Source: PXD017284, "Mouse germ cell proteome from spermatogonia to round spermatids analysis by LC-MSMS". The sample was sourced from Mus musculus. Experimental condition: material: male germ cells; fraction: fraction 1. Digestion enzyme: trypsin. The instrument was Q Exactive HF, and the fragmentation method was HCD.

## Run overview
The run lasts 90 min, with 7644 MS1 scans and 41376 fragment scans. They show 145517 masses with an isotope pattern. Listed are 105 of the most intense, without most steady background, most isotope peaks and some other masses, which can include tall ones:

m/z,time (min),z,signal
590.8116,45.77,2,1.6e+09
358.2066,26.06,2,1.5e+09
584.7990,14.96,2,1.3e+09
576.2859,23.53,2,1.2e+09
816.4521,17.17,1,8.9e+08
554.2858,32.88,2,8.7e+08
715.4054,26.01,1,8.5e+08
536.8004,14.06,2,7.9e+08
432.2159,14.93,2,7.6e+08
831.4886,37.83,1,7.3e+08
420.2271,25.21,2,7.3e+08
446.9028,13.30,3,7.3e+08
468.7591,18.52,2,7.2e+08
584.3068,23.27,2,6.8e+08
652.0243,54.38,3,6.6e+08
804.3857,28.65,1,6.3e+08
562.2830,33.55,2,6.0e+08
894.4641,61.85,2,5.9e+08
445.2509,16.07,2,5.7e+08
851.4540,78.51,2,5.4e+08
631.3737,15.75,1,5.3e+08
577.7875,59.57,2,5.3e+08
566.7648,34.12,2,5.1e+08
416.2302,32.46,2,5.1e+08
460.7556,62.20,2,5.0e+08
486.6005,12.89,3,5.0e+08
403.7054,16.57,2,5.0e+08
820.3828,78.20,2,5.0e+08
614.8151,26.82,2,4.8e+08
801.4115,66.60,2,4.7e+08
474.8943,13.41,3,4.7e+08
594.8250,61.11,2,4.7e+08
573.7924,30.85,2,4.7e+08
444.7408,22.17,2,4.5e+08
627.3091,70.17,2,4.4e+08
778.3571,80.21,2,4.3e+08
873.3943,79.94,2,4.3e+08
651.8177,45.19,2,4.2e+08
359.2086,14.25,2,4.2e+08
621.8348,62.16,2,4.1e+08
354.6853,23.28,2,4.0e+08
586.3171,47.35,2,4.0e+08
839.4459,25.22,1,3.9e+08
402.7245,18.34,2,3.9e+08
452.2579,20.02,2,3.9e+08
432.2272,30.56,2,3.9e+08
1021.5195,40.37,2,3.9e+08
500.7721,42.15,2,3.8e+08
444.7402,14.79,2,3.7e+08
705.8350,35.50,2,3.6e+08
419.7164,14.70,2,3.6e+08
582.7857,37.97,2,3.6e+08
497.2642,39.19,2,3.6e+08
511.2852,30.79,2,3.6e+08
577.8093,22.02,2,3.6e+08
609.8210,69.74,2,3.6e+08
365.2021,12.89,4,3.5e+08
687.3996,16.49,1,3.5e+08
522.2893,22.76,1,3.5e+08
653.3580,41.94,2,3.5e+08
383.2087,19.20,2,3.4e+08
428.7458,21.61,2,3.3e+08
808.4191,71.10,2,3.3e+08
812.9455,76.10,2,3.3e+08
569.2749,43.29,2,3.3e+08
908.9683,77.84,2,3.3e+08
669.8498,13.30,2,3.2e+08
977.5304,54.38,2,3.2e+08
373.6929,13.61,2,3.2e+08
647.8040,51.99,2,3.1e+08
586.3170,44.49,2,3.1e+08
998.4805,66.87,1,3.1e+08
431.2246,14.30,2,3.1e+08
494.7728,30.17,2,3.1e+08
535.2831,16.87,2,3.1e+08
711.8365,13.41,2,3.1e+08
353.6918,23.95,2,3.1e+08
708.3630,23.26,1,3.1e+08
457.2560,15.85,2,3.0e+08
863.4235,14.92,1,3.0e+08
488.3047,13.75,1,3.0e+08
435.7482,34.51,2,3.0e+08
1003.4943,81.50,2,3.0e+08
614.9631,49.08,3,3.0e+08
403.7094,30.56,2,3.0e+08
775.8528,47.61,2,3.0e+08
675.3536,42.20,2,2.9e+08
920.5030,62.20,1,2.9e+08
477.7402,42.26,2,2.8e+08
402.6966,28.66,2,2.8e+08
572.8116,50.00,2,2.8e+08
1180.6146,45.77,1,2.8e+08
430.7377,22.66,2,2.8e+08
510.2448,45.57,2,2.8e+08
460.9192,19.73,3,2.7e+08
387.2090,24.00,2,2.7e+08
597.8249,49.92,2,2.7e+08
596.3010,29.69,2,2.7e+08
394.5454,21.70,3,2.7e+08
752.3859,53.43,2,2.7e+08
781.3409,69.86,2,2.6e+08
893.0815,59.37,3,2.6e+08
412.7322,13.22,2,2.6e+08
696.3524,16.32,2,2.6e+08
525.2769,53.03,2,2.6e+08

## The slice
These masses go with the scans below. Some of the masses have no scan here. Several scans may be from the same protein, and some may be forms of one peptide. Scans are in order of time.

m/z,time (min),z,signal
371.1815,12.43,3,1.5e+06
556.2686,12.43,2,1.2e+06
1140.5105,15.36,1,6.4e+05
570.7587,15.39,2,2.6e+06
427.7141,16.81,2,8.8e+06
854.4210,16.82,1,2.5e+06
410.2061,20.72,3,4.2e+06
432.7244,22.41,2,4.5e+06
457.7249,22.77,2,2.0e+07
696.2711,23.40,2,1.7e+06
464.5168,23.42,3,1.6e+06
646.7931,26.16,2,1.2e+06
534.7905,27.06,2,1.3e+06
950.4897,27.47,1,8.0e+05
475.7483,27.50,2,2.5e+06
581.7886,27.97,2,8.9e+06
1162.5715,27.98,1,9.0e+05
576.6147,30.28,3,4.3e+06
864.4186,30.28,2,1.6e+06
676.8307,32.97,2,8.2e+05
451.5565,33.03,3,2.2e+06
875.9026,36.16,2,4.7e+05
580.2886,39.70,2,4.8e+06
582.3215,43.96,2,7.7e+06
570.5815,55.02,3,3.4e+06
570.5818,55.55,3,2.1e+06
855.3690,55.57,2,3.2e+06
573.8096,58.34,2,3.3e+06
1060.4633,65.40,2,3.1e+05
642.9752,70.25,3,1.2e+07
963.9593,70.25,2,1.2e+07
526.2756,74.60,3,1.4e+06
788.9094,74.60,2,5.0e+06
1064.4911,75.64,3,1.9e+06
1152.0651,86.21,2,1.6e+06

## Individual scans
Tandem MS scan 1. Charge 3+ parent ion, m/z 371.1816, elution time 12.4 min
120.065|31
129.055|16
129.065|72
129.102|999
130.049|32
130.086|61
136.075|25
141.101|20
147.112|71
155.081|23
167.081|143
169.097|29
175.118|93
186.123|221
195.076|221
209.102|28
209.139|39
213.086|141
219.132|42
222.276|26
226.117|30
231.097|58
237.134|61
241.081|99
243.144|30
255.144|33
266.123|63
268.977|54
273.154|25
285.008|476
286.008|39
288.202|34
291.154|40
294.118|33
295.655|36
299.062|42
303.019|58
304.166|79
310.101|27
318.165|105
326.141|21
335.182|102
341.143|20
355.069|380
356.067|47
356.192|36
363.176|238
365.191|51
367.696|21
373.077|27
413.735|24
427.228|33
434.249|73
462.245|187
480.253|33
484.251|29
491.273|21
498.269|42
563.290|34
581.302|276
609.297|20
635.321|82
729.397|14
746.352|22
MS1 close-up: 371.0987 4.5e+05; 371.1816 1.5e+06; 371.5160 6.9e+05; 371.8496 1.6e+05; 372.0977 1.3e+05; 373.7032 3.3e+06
Labelled peaks:
- y6, 581.30
- b2-H2O, 241.08
- b5++, 266.12
- a2, 231.10
- y2, 219.13
- y6++, 291.15
- y3, 356.19
- y6-H2O, 563.29
- y4, 427.23
- y1, 120.07
- y5, 484.25
Candidate sequences:
1. EESGKPGAHVT: 90%
Source protein: Heterogeneous nuclear ribonucleoproteins A2/B1 (Hnrnpa2b1, O88569)

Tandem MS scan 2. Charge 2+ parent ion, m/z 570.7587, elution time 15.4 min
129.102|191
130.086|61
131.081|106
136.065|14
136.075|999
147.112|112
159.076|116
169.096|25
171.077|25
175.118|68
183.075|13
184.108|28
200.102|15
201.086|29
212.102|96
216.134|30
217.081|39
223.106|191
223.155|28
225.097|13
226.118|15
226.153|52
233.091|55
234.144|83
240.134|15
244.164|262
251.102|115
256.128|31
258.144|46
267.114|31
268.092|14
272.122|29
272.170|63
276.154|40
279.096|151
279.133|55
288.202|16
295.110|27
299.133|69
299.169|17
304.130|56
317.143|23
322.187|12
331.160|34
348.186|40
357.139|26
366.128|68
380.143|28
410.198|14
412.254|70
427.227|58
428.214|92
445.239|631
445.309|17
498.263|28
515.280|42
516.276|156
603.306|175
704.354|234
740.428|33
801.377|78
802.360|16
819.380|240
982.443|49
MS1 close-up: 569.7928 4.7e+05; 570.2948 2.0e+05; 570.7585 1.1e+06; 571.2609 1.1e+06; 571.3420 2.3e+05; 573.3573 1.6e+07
Labelled peaks:
- immonium Y, 136.08
- y4, 445.24
- y8, 819.38
- y7, 704.35
- internal-SY-CO, 223.11
- y1-H2O, 129.10
- y6, 603.31
- y5, 516.28
- internal-YD, 279.10
- b2, 159.08
- internal-SY, 251.10
- y1, 147.11
- a2, 131.08
- internal-PN, 212.10
- y4-NH3, 428.21
- y2, 234.14
- y8-H2O, 801.38
- internal-PNS, 299.13
- internal-SYD, 366.13
- y1-NH3, 130.09
- y4-H2O, 427.23
- b3-H2O, 304.13
- internal-SY-H2O, 233.09
- y9, 982.44
- y3, 348.19
- internal-DT, 217.08
- y3-NH3, 331.16
- internal-SAP, 256.13
- y2-H2O, 216.13
- y5-H2O, 498.26
- internal-YDT, 380.14
- internal-PN-CO, 184.11
- internal-AP, 169.10
- y8-NH3, 802.36
- y8++, 410.20
Candidate sequences:
1. ASYDTSAPNSK: 99%
Source protein: N(6)-adenosine-methyltransferase non-catalytic subunit METTL14 (Mettl14, Q3UIK4)

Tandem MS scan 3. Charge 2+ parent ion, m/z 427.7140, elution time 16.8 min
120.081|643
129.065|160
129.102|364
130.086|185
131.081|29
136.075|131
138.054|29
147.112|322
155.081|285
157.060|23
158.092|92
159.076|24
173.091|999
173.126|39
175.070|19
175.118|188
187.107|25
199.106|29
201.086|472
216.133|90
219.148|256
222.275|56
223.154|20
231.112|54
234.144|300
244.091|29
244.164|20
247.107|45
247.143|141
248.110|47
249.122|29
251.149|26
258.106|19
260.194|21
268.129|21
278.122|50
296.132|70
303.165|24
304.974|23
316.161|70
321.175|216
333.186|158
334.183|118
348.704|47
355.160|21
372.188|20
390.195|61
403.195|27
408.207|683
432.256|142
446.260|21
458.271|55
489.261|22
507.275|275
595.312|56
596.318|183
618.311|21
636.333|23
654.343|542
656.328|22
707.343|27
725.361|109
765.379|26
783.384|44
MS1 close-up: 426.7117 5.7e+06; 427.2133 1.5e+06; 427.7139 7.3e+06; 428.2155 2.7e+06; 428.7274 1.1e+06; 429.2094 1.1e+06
Labelled peaks:
- a2, 173.09
- y4, 408.21
- immonium F, 120.08
- y6, 654.34
- b2, 201.09
- y1-H2O, 129.10
- y1, 147.11
- y2, 234.14
- y5, 507.28
- internal-FV-CO, 219.15
- y3, 321.18
- y1-NH3, 130.09
- internal-FV, 247.14
- y2-H2O, 216.13
- y4-H2O, 390.20
- y7, 783.38
- y7-H2O, 765.38
- internal-VS, 187.11
- y3-H2O, 303.17
- internal-SS-H2O, 157.06
- y6-H2O, 636.33
- y5-H2O, 489.26
- internal-SS, 175.07
Candidate sequences:
1. AEFVSSSK: 99%
Source protein: Leucine zipper transcription factor-like protein 1 (Lztfl1, Q9JHQ5)

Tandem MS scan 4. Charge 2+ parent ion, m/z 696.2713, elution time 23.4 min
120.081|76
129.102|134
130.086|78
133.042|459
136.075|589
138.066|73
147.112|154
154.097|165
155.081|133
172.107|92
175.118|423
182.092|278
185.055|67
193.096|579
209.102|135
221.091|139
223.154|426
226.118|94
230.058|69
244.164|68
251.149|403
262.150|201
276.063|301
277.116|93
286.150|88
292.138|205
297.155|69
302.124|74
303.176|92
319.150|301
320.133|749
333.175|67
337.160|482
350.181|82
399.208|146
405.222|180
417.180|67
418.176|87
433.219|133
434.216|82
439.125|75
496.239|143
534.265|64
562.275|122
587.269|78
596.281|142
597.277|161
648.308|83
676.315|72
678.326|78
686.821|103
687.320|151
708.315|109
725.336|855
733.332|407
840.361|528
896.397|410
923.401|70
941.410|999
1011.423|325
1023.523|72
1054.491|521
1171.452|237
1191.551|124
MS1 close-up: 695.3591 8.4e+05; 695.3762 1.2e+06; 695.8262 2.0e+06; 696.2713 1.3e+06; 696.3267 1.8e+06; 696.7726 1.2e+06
Labelled peaks:
- immonium Y, 136.08
- a2, 193.10
- immonium C(cam), 133.04
- y1, 175.12
- y7, 896.40
- y6, 733.33
- y8, 1011.42
- y9, 1171.45
- y2, 262.15
- y3, 399.21
- b2, 221.09
- y4, 562.28
- internal-YC[Carbamidomethyl]D, 439.13
- y5, 676.32
Candidate sequences:
1. GYC[Carbamidomethyl]DYGNYHSR: 99%
Source protein: RNA-binding motif protein, Y chromosome, family 9 (Rbmyf9, Q60990) (or a close relative)

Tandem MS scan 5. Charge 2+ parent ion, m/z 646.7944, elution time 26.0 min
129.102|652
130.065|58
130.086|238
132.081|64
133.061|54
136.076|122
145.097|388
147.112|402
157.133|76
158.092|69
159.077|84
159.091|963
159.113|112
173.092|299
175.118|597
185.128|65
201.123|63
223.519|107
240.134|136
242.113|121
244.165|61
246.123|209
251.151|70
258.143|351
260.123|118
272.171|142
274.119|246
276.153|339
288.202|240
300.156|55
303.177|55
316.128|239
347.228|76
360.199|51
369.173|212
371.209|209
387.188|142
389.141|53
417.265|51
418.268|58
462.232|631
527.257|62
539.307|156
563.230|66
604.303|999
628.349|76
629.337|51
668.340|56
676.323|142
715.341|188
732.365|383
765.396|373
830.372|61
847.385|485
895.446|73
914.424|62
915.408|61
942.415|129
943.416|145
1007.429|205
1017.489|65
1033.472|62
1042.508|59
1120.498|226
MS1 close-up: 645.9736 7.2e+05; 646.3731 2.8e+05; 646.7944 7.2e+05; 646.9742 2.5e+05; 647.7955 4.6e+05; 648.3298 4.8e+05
Labelled peaks:
- y6, 604.30
- immonium W, 159.09
- y1, 175.12
- y8, 847.39
- a2, 145.10
- y7, 732.37
- b2, 173.09
- y10, 1120.50
- y7-NH3, 715.34
- b3-H2O, 242.11
- b3, 260.12
- y1-NH3, 158.09
- y9, 1033.47
Candidate sequences:
1. TASWDQPSTSGR: 99%
Source protein: Activating molecule in BECN1-regulated autophagy protein 1 (Ambra1, A2AH22)

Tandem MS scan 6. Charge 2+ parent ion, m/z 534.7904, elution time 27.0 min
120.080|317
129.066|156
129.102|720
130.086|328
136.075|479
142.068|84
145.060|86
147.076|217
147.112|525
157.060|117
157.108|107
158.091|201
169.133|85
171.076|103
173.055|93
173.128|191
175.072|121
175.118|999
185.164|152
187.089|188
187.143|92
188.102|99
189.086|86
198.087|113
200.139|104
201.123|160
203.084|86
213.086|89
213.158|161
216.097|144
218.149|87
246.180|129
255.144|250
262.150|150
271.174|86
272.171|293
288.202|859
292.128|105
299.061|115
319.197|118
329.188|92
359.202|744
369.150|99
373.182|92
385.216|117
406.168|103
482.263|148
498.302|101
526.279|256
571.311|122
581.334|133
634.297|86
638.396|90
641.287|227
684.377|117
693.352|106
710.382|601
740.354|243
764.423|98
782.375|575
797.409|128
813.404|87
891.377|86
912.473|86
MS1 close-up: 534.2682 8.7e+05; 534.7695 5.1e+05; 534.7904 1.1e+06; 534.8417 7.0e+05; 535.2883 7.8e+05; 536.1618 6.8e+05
Labelled peaks:
- y1, 175.12
- y3, 359.20
- b6, 710.38
- y2, 272.17
- precursor-NH3++, 526.28
- y2-NH3, 255.14
- y1-NH3, 158.09
- b7, 797.41
- b3, 385.22
- y6, 684.38
- y1-H2O, 157.11
- b6-NH3, 693.35
- b4, 498.30
- y7, 813.40
- y8, 912.47
Candidate sequences:
1. RVELPDSPR: 99%
Source protein: Activating molecule in BECN1-regulated autophagy protein 1 (Ambra1, A2AH22)

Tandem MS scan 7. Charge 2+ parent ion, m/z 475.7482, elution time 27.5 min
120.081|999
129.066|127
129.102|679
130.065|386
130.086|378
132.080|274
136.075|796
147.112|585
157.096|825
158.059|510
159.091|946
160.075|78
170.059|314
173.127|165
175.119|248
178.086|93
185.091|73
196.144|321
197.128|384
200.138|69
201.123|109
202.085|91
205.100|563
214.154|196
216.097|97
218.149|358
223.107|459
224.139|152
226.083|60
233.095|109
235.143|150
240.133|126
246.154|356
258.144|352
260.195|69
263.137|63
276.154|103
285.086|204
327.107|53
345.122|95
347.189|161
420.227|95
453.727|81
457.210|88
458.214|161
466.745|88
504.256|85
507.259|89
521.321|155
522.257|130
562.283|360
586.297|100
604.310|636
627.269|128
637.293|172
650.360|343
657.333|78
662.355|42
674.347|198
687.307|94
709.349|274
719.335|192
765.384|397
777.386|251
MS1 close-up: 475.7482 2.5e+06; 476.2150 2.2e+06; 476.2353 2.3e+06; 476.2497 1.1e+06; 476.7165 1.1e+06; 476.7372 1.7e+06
Labelled peaks:
- immonium F, 120.08
- y1-H2O, 129.10
- b5, 604.31
- y1, 147.11
- y1-NH3, 130.09
- y5, 562.28
- y2-H2O, 258.14
- y6, 709.35
- a2, 214.15
- y3, 347.19
- b2-H2O, 224.14
- y2, 276.15
- b5-H2O, 586.30
- precursor-H2O++, 466.75
- b6-H2O, 657.33
Candidate sequences:
1. QLFSQAEK: 99%
Source protein: Leucine zipper transcription factor-like protein 1 (Lztfl1, Q9JHQ5)

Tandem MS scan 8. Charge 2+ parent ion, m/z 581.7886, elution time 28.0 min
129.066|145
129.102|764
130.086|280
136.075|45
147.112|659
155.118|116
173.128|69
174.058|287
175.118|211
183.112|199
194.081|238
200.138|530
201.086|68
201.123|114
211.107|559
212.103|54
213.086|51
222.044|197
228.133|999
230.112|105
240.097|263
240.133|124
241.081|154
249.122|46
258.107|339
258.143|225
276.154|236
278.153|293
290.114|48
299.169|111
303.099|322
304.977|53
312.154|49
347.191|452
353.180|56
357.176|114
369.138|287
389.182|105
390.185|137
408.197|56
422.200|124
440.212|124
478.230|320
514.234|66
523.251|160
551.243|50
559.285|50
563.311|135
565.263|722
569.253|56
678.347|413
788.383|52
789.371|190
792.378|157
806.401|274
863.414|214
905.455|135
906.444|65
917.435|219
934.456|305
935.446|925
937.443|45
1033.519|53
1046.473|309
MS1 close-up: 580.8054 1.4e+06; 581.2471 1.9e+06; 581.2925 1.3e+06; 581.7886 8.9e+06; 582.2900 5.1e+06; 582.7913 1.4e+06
Labelled peaks:
- b2, 228.13
- y8, 935.45
- y1-H2O, 129.10
- y5, 565.26
- y1, 147.11
- b2-NH3, 211.11
- a2, 200.14
- y3, 347.19
- y6, 678.35
- internal-QE, 258.11
- y4, 478.23
- y9-NH3, 1046.47
- y1-NH3, 130.09
- y7, 806.40
- internal-QE-H2O, 240.10
- y2, 276.15
- y2-H2O, 258.14
- y8-H2O, 917.44
- internal-LS-H2O, 183.11
- y7-NH3, 789.37
- y9-H2O++, 523.25
- internal-LS, 201.12
- b3, 357.18
- internal-QE-CO, 230.11
- internal-LS-CO, 173.13
- internal-AE, 201.09
- internal-SMA, 290.11
Candidate sequences:
1. VQEQLSMAEK: 99%
Source protein: Leucine zipper transcription factor-like protein 1 (Lztfl1, Q9JHQ5)

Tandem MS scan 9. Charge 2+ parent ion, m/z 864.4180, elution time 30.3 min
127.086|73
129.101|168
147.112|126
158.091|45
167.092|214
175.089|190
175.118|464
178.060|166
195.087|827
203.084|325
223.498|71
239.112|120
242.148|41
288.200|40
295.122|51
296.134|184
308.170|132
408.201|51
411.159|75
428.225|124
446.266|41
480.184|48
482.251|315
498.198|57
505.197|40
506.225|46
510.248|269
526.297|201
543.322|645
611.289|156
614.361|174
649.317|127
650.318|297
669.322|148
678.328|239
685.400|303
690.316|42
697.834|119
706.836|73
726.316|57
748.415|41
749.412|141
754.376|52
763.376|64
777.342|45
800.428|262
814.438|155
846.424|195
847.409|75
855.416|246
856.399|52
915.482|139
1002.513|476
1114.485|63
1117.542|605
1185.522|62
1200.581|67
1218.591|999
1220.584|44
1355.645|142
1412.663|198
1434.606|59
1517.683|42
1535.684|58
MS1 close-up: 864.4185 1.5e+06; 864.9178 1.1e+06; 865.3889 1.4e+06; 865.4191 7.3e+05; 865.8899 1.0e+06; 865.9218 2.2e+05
Labelled peaks:
- y12, 1218.59
- internal-GH, 195.09
- y5, 543.32
- y11, 1117.54
- y10, 1002.51
- y1, 175.12
- b2, 203.08
- a5, 482.25
- y7, 685.40
- b5, 510.25
- precursor-H2O++, 855.42
- y13++, 678.33
- internal-GH-CO, 167.09
- y5-NH3, 526.30
- y14, 1412.66
- a2, 175.09
- internal-GHT, 296.13
- y6, 614.36
- b6, 611.29
- y8, 814.44
- y13-H2O++, 669.32
- y13, 1355.65
- y9, 915.48
- internal-IGH, 308.17
- internal-HT, 239.11
- y14-H2O++, 697.83
- internal-GHTD, 411.16
- y14++, 706.84
- y12-H2O, 1200.58
- y15++, 763.38
- b11, 1114.49
- b12, 1185.52
- b16-H2O, 1535.68
- b7, 726.32
- y15-H2O++, 754.38
- y1-NH3, 158.09
- y4, 446.27
- y2, 288.20
Candidate sequences:
1. AMIGHTDSTEAAPGTIR: 99%
Source protein: Nucleoside diphosphate kinase, mitochondrial (Nme4, Q9WV84)

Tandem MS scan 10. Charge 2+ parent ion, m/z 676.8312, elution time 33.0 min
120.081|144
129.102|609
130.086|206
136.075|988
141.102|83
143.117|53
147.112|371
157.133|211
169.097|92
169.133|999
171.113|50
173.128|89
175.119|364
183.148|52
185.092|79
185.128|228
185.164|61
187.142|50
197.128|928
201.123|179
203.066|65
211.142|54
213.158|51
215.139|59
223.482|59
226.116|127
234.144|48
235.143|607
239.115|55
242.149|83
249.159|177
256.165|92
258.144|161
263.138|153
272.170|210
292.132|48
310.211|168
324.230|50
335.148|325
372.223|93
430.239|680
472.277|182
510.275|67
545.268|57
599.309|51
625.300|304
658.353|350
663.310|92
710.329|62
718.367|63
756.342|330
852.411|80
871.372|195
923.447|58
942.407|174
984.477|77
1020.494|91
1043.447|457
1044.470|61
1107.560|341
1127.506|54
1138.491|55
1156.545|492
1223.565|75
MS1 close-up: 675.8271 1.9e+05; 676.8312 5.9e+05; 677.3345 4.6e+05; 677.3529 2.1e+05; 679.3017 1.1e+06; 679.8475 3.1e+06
Labelled peaks:
- a2, 169.13
- b2, 197.13
- y10, 1156.55
- y9, 1043.45
- y1, 175.12
- y6, 756.34
- y5, 625.30
- y7, 871.37
- y8, 942.41
- b3, 310.21
Candidate sequences:
1. PVLTADMPHSER: 99%
Source protein: A-kinase anchor protein 12 (Akap12, Q9WTQ5)

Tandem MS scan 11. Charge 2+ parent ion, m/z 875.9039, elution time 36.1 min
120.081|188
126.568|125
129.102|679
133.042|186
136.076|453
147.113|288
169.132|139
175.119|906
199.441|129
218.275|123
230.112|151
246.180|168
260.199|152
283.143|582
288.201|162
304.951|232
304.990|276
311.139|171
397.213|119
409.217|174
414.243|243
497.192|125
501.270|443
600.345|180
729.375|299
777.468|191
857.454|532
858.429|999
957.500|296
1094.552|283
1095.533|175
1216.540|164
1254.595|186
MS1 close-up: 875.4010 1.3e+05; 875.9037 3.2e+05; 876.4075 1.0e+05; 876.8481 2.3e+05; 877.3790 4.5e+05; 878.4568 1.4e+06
Labelled peaks:
- y8, 858.43
- y1, 175.12
- a2, 283.14
- immonium Y, 136.08
- y5, 501.27
- y7, 729.38
- y9, 957.50
- y10, 1094.55
- y4, 414.24
- immonium F, 120.08
- immonium C(cam), 133.04
- y11, 1254.60
- y6, 600.35
- b2, 311.14
- y4-NH3, 397.21
Candidate sequences:
1. YFANC[Carbamidomethyl]HVEEVSPAAR picked at isotope +1: 98%
Source protein: Dehydrogenase/reductase SDR family member 13 (Dhrs13, Q5SS80)

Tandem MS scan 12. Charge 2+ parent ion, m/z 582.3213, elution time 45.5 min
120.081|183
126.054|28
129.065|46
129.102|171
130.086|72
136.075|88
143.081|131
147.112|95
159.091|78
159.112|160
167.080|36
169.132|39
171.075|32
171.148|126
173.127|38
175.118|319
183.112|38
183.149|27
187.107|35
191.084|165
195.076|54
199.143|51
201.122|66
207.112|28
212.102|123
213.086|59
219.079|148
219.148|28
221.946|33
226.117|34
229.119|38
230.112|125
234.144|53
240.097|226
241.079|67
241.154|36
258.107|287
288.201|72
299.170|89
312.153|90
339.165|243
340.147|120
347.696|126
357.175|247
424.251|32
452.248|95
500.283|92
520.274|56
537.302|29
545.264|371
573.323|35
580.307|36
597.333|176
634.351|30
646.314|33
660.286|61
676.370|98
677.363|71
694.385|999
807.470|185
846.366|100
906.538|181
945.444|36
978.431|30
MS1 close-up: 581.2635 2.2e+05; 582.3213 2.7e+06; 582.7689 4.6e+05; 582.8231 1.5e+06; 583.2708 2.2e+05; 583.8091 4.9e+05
Labelled peaks:
- y6, 694.39
- y1, 175.12
- b2, 258.11
- b3, 357.18
- b3-H2O, 339.17
- b2-H2O, 240.10
- y7, 807.47
- y8, 906.54
- y5, 597.33
- y6++, 347.70
- a2, 230.11
- b3-NH3, 340.15
- y6-H2O, 676.37
- b4-H2O, 452.25
- y4, 500.28
- y5++, 299.17
- y6-NH3, 677.36
- b2-NH3, 241.08
- internal-EV-CO, 201.12
- internal-PPPID, 520.27
- internal-EV, 229.12
- y5-NH3, 580.31
Candidate sequences:
1. QEVLPPPIDR: 99%
Source protein: RNA-binding motif protein, Y chromosome, family 9 (Rbmyf9, Q60990) (or a close relative)

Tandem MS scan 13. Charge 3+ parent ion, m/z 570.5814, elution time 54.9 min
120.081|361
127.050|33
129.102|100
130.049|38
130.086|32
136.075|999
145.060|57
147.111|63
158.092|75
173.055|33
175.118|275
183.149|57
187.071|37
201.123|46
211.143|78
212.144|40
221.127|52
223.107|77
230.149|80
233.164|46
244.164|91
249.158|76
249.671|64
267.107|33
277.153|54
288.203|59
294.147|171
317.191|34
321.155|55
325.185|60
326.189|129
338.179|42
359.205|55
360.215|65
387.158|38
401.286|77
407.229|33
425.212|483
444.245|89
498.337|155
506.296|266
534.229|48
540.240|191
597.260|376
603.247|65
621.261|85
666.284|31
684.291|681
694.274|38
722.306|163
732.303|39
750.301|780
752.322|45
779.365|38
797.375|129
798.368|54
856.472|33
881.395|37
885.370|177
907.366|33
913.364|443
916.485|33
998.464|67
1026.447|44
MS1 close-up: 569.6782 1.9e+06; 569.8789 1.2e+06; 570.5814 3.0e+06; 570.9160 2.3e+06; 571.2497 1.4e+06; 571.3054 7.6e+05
Labelled peaks:
- immonium Y, 136.08
- b6, 750.30
- y6, 684.29
- y3, 425.21
- b7, 913.36
- y5, 597.26
- immonium F, 120.08
- y1, 175.12
- y4, 540.24
- a7, 885.37
- a6, 722.31
- y7, 797.38
- b5, 621.26
- internal-YL-CO, 249.16
- y1-NH3, 158.09
- b5-H2O, 603.25
- internal-SG, 145.06
- y2-NH3, 321.16
- internal-YL, 277.15
- b4, 534.23
- internal-LS, 201.12
- b8, 1026.45
- y2, 338.18
- b3, 387.16
- y7-H2O, 779.37
- internal-SG-H2O, 127.05
- internal-GN[Deamidated], 173.06
- y6-H2O, 666.28
Candidate sequences:
1. DRDFSEYLSGN[Deamidated]SYR: 99%
Source protein: RNA-binding motif protein, Y chromosome, family 9 (Rbmyf9, Q60990) (or a close relative)

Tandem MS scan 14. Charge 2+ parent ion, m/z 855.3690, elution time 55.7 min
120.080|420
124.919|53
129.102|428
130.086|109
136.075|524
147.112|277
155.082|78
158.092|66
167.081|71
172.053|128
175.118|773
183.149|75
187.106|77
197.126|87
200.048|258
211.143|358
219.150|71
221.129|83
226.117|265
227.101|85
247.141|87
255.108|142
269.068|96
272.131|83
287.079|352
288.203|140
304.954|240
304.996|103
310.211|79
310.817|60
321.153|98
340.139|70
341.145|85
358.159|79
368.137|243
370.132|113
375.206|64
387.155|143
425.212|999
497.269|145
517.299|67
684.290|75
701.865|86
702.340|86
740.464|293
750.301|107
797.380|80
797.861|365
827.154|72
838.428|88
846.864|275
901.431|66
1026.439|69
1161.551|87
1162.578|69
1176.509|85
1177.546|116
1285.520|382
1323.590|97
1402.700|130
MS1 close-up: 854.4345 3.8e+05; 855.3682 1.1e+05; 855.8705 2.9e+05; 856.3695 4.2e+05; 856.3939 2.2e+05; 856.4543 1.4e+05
The same neutral mass as scan 13, in a different charge state. Recurring here: scan 13's b3, b6, b8, y1, y3, y6 and y7.
Labelled peaks:
- y3, 425.21
- y1, 175.12
- immonium Y, 136.08
- immonium F, 120.08
- b11, 1285.52
- y13++, 797.86
- precursor-NH3++, 846.86
- b3, 387.16
- b2-NH3, 255.11
- b3-NH3, 370.13
- b6, 750.30
- y2-NH3, 321.15
- y11, 1323.59
- y10, 1176.51
- b2, 272.13
- y7, 797.38
- y6, 684.29
- b8, 1026.44
- y1-NH3, 158.09
Candidate sequences:
1. DRDFSEYLSGN[Deamidated]SYR: 99%
Source protein: RNA-binding motif protein, Y chromosome, family 9 (Rbmyf9, Q60990) (or a close relative)

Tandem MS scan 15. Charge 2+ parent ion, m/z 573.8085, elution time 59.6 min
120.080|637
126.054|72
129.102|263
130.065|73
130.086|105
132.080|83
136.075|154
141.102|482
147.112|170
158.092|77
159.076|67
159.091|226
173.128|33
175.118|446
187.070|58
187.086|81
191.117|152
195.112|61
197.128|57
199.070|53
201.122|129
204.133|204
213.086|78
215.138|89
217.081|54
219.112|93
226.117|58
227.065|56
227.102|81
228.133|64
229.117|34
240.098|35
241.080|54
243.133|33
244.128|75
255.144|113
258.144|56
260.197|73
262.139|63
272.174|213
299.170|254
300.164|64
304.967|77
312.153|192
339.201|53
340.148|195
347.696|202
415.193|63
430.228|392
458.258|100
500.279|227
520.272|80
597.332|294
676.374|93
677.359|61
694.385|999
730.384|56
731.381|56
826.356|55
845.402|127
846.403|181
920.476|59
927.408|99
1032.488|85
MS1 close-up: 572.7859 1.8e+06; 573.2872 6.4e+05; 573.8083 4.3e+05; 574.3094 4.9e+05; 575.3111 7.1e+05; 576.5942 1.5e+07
Relative to scan 12, this peptide measures about 17.03 Da lighter. Recurring here: that scan's y1, y4, y5, y5++, y6 and y6++. Shifted by that mass: scan 12's b2 to 241.08, b3 to 340.15.
Labelled peaks:
- y6, 694.39
- y1, 175.12
- y5, 597.33
- y5++, 299.17
- y4, 500.28
- y6++, 347.70
- b3, 340.15
- a3, 312.15
- y6-H2O, 676.37
- internal-PPPID, 520.27
- a2, 213.09
- y1-NH3, 158.09
- y6-NH3, 677.36
- b2, 241.08
Candidate sequences:
1. [Gln->pyro-Glu]-QEVLPPPIDR: 99%
Source protein: RNA-binding motif protein, Y chromosome, family 9 (Rbmyf9, Q60990) (or a close relative)

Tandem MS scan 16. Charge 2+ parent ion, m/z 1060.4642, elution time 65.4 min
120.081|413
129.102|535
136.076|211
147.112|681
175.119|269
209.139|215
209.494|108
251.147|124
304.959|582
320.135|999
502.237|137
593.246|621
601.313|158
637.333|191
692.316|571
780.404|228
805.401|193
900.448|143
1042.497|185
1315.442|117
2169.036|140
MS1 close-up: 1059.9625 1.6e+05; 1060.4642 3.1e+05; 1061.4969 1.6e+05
Labelled peaks: no ion series assigned
Candidate sequences: no confident match

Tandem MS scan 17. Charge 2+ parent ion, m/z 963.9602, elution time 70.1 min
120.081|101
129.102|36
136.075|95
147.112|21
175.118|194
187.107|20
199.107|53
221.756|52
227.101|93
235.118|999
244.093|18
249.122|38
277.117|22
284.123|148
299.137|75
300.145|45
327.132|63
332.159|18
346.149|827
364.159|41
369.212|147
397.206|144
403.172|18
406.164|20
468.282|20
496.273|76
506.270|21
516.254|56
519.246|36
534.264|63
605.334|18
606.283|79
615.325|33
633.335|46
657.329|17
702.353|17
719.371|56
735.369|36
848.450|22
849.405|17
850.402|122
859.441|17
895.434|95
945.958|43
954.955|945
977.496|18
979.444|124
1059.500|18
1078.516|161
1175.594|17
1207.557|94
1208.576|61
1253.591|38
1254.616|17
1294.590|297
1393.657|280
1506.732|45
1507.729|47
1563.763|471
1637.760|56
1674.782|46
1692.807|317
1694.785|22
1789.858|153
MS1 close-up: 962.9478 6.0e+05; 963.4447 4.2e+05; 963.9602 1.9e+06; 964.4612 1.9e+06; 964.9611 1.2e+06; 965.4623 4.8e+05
Labelled peaks:
- b2, 235.12
- precursor-H2O++, 954.96
- b3-H2O, 346.15
- y14, 1563.76
- y15, 1692.81
- y11, 1294.59
- y12, 1393.66
- y1, 175.12
- y9, 1078.52
- y16, 1789.86
- internal-PEG, 284.12
- internal-PEGI, 397.21
- y8, 979.44
- y7, 850.40
- y16++, 895.43
- y10, 1207.56
- internal-PE, 227.10
- y5, 606.28
- internal-PEGIV, 496.27
- b5, 534.26
- b5-H2O, 516.25
- y6, 719.37
- internal-PE-CO, 199.11
- y13 isotope, 1507.73
- y15-H2O, 1674.78
- b6, 633.34
- y13, 1506.73
- b3, 364.16
- y4, 519.25
- b6-H2O, 615.33
- a5, 506.27
- internal-VS, 187.11
- a6, 605.33
- b10-H2O, 1059.50
- b4-H2O, 403.17
- b7-H2O, 702.35
- b8, 849.41
Candidate sequences:
1. HPEGIVSEVEMLSSQER: 99%
Source protein: A-kinase anchor protein 12 (Akap12, Q9WTQ5)

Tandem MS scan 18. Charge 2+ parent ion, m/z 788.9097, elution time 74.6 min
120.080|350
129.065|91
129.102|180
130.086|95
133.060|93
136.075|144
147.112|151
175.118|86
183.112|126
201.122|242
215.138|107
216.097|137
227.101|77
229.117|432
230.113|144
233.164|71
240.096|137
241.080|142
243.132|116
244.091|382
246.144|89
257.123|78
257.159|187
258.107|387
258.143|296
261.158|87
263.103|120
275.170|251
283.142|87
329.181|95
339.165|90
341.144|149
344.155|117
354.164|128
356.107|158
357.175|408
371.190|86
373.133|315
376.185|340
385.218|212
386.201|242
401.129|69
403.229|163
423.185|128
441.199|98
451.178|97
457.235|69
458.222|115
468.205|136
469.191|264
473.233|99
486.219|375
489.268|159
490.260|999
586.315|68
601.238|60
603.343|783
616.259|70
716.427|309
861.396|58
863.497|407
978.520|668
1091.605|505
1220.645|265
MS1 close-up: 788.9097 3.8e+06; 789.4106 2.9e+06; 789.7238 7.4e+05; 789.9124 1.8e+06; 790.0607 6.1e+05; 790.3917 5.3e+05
Labelled peaks:
- y4, 490.26
- y5, 603.34
- y8, 978.52
- y9, 1091.61
- b2, 229.12
- b3, 357.18
- y7, 863.50
- internal-QE, 258.11
- internal-DQ, 244.09
- b4, 486.22
- immonium F, 120.08
- internal-LDF, 376.19
- internal-DQE, 373.13
- y6, 716.43
- y2-NH3, 258.14
- y10, 1220.65
- b4-NH3, 469.19
- y2, 275.17
- a2, 201.12
- y3-NH3, 386.20
- y3-H2O, 385.22
- y2-H2O, 257.16
- y1-H2O, 129.10
- y3, 403.23
- internal-LDFI, 489.27
- y1, 147.11
- internal-QE-CO, 230.11
- internal-SQ, 216.10
- internal-QE-H2O, 240.10
- b4-H2O, 468.21
- internal-DF, 263.10
- internal-SQQ, 344.16
- internal-EL, 243.13
- a4, 458.22
- internal-EL-CO, 215.14
- y4-NH3, 473.23
- y1-NH3, 130.09
- a3, 329.18
- b3-H2O, 339.17
- internal-FI, 261.16
- internal-QEL, 371.19
- internal-QQ, 257.12
- internal-FI-CO, 233.16
- internal-LSQQ, 457.24
- y5-NH3, 586.32
- b7, 861.40
Candidate sequences:
1. LDQELDFILSQQK: 99%
Source protein: Nuclear pore glycoprotein p62 (Nup62, Q63850)

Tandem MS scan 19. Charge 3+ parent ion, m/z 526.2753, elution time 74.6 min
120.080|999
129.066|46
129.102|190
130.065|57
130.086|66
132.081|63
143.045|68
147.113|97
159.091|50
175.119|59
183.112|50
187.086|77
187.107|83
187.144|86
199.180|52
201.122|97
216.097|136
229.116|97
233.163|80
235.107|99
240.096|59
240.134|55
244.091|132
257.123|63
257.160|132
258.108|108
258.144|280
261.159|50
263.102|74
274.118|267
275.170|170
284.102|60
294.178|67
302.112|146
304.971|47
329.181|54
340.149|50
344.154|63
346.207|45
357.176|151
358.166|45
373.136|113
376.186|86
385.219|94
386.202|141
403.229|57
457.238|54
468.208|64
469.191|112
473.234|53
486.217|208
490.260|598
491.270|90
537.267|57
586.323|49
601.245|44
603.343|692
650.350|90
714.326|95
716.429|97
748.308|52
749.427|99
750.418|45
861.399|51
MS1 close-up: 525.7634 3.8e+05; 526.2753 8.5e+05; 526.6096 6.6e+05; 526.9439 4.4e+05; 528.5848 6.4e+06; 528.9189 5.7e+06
Same neutral mass as scan 18, in a different charge state and at about the same time. The peaks in common include that scan's b4, b7, y1, y2, y3, y4, y5 and y6.
Labelled peaks:
- immonium F, 120.08
- y5, 603.34
- y4, 490.26
- y2-NH3, 258.14
- b4, 486.22
- y1-H2O, 129.10
- y2, 275.17
- b3, 357.18
- y3-NH3, 386.20
- internal-SQ, 216.10
- internal-DQ, 244.09
- y2-H2O, 257.16
- internal-DQE, 373.14
- b4-NH3, 469.19
- internal-QE, 258.11
- internal-DF-CO, 235.11
- y6, 716.43
- b2, 229.12
- y1, 147.11
- a2, 201.12
- b6, 714.33
- y3-H2O, 385.22
- internal-LDF, 376.19
- internal-FI-CO, 233.16
- internal-DF, 263.10
- y1-NH3, 130.09
- b4-H2O, 468.21
- internal-QQ, 257.12
- internal-SQQ, 344.15
- internal-QE-H2O, 240.10
- y3, 403.23
- internal-LSQQ, 457.24
- a3, 329.18
- y4-NH3, 473.23
- b7, 861.40
- internal-FI, 261.16
- b3-NH3, 340.15
- y5-NH3, 586.32
Candidate sequences:
1. LDQELDFILSQQK: 99%
Source protein: Nuclear pore glycoprotein p62 (Nup62, Q63850)

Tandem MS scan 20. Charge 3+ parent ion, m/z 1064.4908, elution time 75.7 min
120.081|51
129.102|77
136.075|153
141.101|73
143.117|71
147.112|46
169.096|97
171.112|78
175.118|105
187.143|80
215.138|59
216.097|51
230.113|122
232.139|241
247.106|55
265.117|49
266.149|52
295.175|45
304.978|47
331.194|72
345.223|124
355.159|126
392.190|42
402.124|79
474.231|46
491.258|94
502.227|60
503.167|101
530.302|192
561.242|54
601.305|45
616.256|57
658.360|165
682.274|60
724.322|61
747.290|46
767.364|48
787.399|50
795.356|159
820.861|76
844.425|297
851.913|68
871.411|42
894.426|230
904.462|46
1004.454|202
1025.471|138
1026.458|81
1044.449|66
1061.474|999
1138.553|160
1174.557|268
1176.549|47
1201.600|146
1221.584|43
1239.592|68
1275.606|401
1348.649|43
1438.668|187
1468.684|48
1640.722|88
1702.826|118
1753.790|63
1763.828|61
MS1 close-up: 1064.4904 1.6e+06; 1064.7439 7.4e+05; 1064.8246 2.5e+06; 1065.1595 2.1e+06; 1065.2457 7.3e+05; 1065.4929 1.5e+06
Labelled peaks: no ion series assigned
Candidate sequences: unassigned

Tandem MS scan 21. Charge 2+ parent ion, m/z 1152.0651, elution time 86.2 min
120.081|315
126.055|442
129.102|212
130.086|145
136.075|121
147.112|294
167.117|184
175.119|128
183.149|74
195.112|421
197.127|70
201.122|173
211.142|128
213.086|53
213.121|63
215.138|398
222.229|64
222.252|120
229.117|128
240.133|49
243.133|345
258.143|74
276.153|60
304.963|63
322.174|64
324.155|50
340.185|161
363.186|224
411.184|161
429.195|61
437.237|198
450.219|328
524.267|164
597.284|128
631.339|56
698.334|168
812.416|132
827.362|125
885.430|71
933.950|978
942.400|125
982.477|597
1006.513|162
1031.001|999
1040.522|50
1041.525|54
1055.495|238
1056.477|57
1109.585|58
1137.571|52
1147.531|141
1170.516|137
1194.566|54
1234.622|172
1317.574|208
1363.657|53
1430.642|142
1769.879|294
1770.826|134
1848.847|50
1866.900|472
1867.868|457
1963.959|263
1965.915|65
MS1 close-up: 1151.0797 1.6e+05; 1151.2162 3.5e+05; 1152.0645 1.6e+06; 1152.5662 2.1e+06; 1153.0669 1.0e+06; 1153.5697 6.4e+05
Labelled peaks:
- y18++, 1031.00
- y16++, 933.95
- y17++, 982.48
- y16, 1866.90
- internal-PP, 195.11
- a2, 215.14
- b2, 243.13
- y4, 450.22
- immonium F, 120.08
- y1, 147.11
- y17, 1963.96
- y9, 1055.50
- y3, 363.19
- y1-H2O, 129.10
- y11, 1317.57
- b4, 437.24
- internal-PP-CO, 167.12
- internal-DL-CO, 201.12
- y6, 698.33
- b3, 340.19
- y1-NH3, 130.09
- y12, 1430.64
- y10, 1170.52
- internal-LP, 211.14
- y5, 597.28
- internal-DL, 229.12
- y7, 827.36
- y8, 942.40
- y2-H2O, 258.14
- internal-LP-CO, 183.15
- y15++, 885.43
- b3-H2O, 322.17
- y2, 276.15
- b6, 631.34
Candidate sequences:
1. ELPPPPLELFDLDETFSSEK: 99%
Source protein: Intraflagellar transport protein 52 homolog (Ift52, Q62559)

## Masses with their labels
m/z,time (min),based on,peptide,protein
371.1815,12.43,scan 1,EESGKPGAHVT,Hnrnpa2b1
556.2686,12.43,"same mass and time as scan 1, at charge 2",EESGKPGAHVT,Hnrnpa2b1
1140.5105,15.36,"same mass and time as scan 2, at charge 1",ASYDTSAPNSK,Mettl14
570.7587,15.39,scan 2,ASYDTSAPNSK,Mettl14
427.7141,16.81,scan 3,AEFVSSSK,Lztfl1
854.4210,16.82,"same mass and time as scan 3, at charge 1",AEFVSSSK,Lztfl1
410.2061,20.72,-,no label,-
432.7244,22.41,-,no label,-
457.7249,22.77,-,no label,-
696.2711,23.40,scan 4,GYC[Carbamidomethyl]DYGNYHSR,Rbmyf9 (or a close relative)
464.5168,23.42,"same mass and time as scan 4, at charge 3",GYC[Carbamidomethyl]DYGNYHSR,Rbmyf9 (or a close relative)
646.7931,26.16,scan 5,TASWDQPSTSGR,Ambra1
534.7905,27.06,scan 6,RVELPDSPR,Ambra1
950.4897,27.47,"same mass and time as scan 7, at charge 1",QLFSQAEK,Lztfl1
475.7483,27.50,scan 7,QLFSQAEK,Lztfl1
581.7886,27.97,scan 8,VQEQLSMAEK,Lztfl1
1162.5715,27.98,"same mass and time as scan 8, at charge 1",VQEQLSMAEK,Lztfl1
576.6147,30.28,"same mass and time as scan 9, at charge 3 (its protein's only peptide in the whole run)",AMIGHTDSTEAAPGTIR,Nme4 (rests on one peptide)
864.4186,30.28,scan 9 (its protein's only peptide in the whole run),AMIGHTDSTEAAPGTIR,Nme4 (rests on one peptide)
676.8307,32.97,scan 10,PVLTADMPHSER,Akap12
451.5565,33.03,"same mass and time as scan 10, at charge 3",PVLTADMPHSER,Akap12
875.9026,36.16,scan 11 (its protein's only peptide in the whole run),YFANC[Carbamidomethyl]HVEEVSPAAR picked at isotope +1,Dhrs13 (rests on one peptide)
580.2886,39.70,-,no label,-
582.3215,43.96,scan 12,QEVLPPPIDR,Rbmyf9 (or a close relative)
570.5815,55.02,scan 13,DRDFSEYLSGN[Deamidated]SYR,Rbmyf9 (or a close relative)
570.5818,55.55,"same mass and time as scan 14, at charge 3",DRDFSEYLSGN[Deamidated]SYR,Rbmyf9 (or a close relative)
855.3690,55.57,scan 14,DRDFSEYLSGN[Deamidated]SYR,Rbmyf9 (or a close relative)
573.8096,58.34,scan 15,[Gln->pyro-Glu]-QEVLPPPIDR,Rbmyf9 (or a close relative)
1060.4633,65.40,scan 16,no label,-
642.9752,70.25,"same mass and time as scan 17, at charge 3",HPEGIVSEVEMLSSQER,Akap12
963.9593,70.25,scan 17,HPEGIVSEVEMLSSQER,Akap12
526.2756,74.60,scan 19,LDQELDFILSQQK,Nup62
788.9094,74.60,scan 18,LDQELDFILSQQK,Nup62
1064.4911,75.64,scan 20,no label,-
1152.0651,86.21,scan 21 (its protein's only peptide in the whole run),ELPPPPLELFDLDETFSSEK,Ift52 (rests on one peptide)

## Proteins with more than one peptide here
- Scans 3, 7 and 8: 3 peptides of Leucine zipper transcription factor-like protein 1 (Lztfl1, Q9JHQ5). These scans cover residues 86-93, 120-127 and 250-259 of its 299 residues.
- Scans 4, 12, 13, 14 and 15: 3 peptides of RNA-binding motif protein, Y chromosome, family 9 (Rbmyf9, Q60990). These scans cover residues 227-237, 256-269 and 326-335 of its 380 residues. Each could also come from a close relative.
- Scans 5 and 6: 2 peptides of Activating molecule in BECN1-regulated autophagy protein 1 (Ambra1, A2AH22). These scans cover residues 46-54 and 1231-1242 of its 1300 residues.
- Scans 10 and 17: 2 peptides of A-kinase anchor protein 12 (Akap12, Q9WTQ5). These scans cover residues 476-492 and 1334-1345 of its 1684 residues.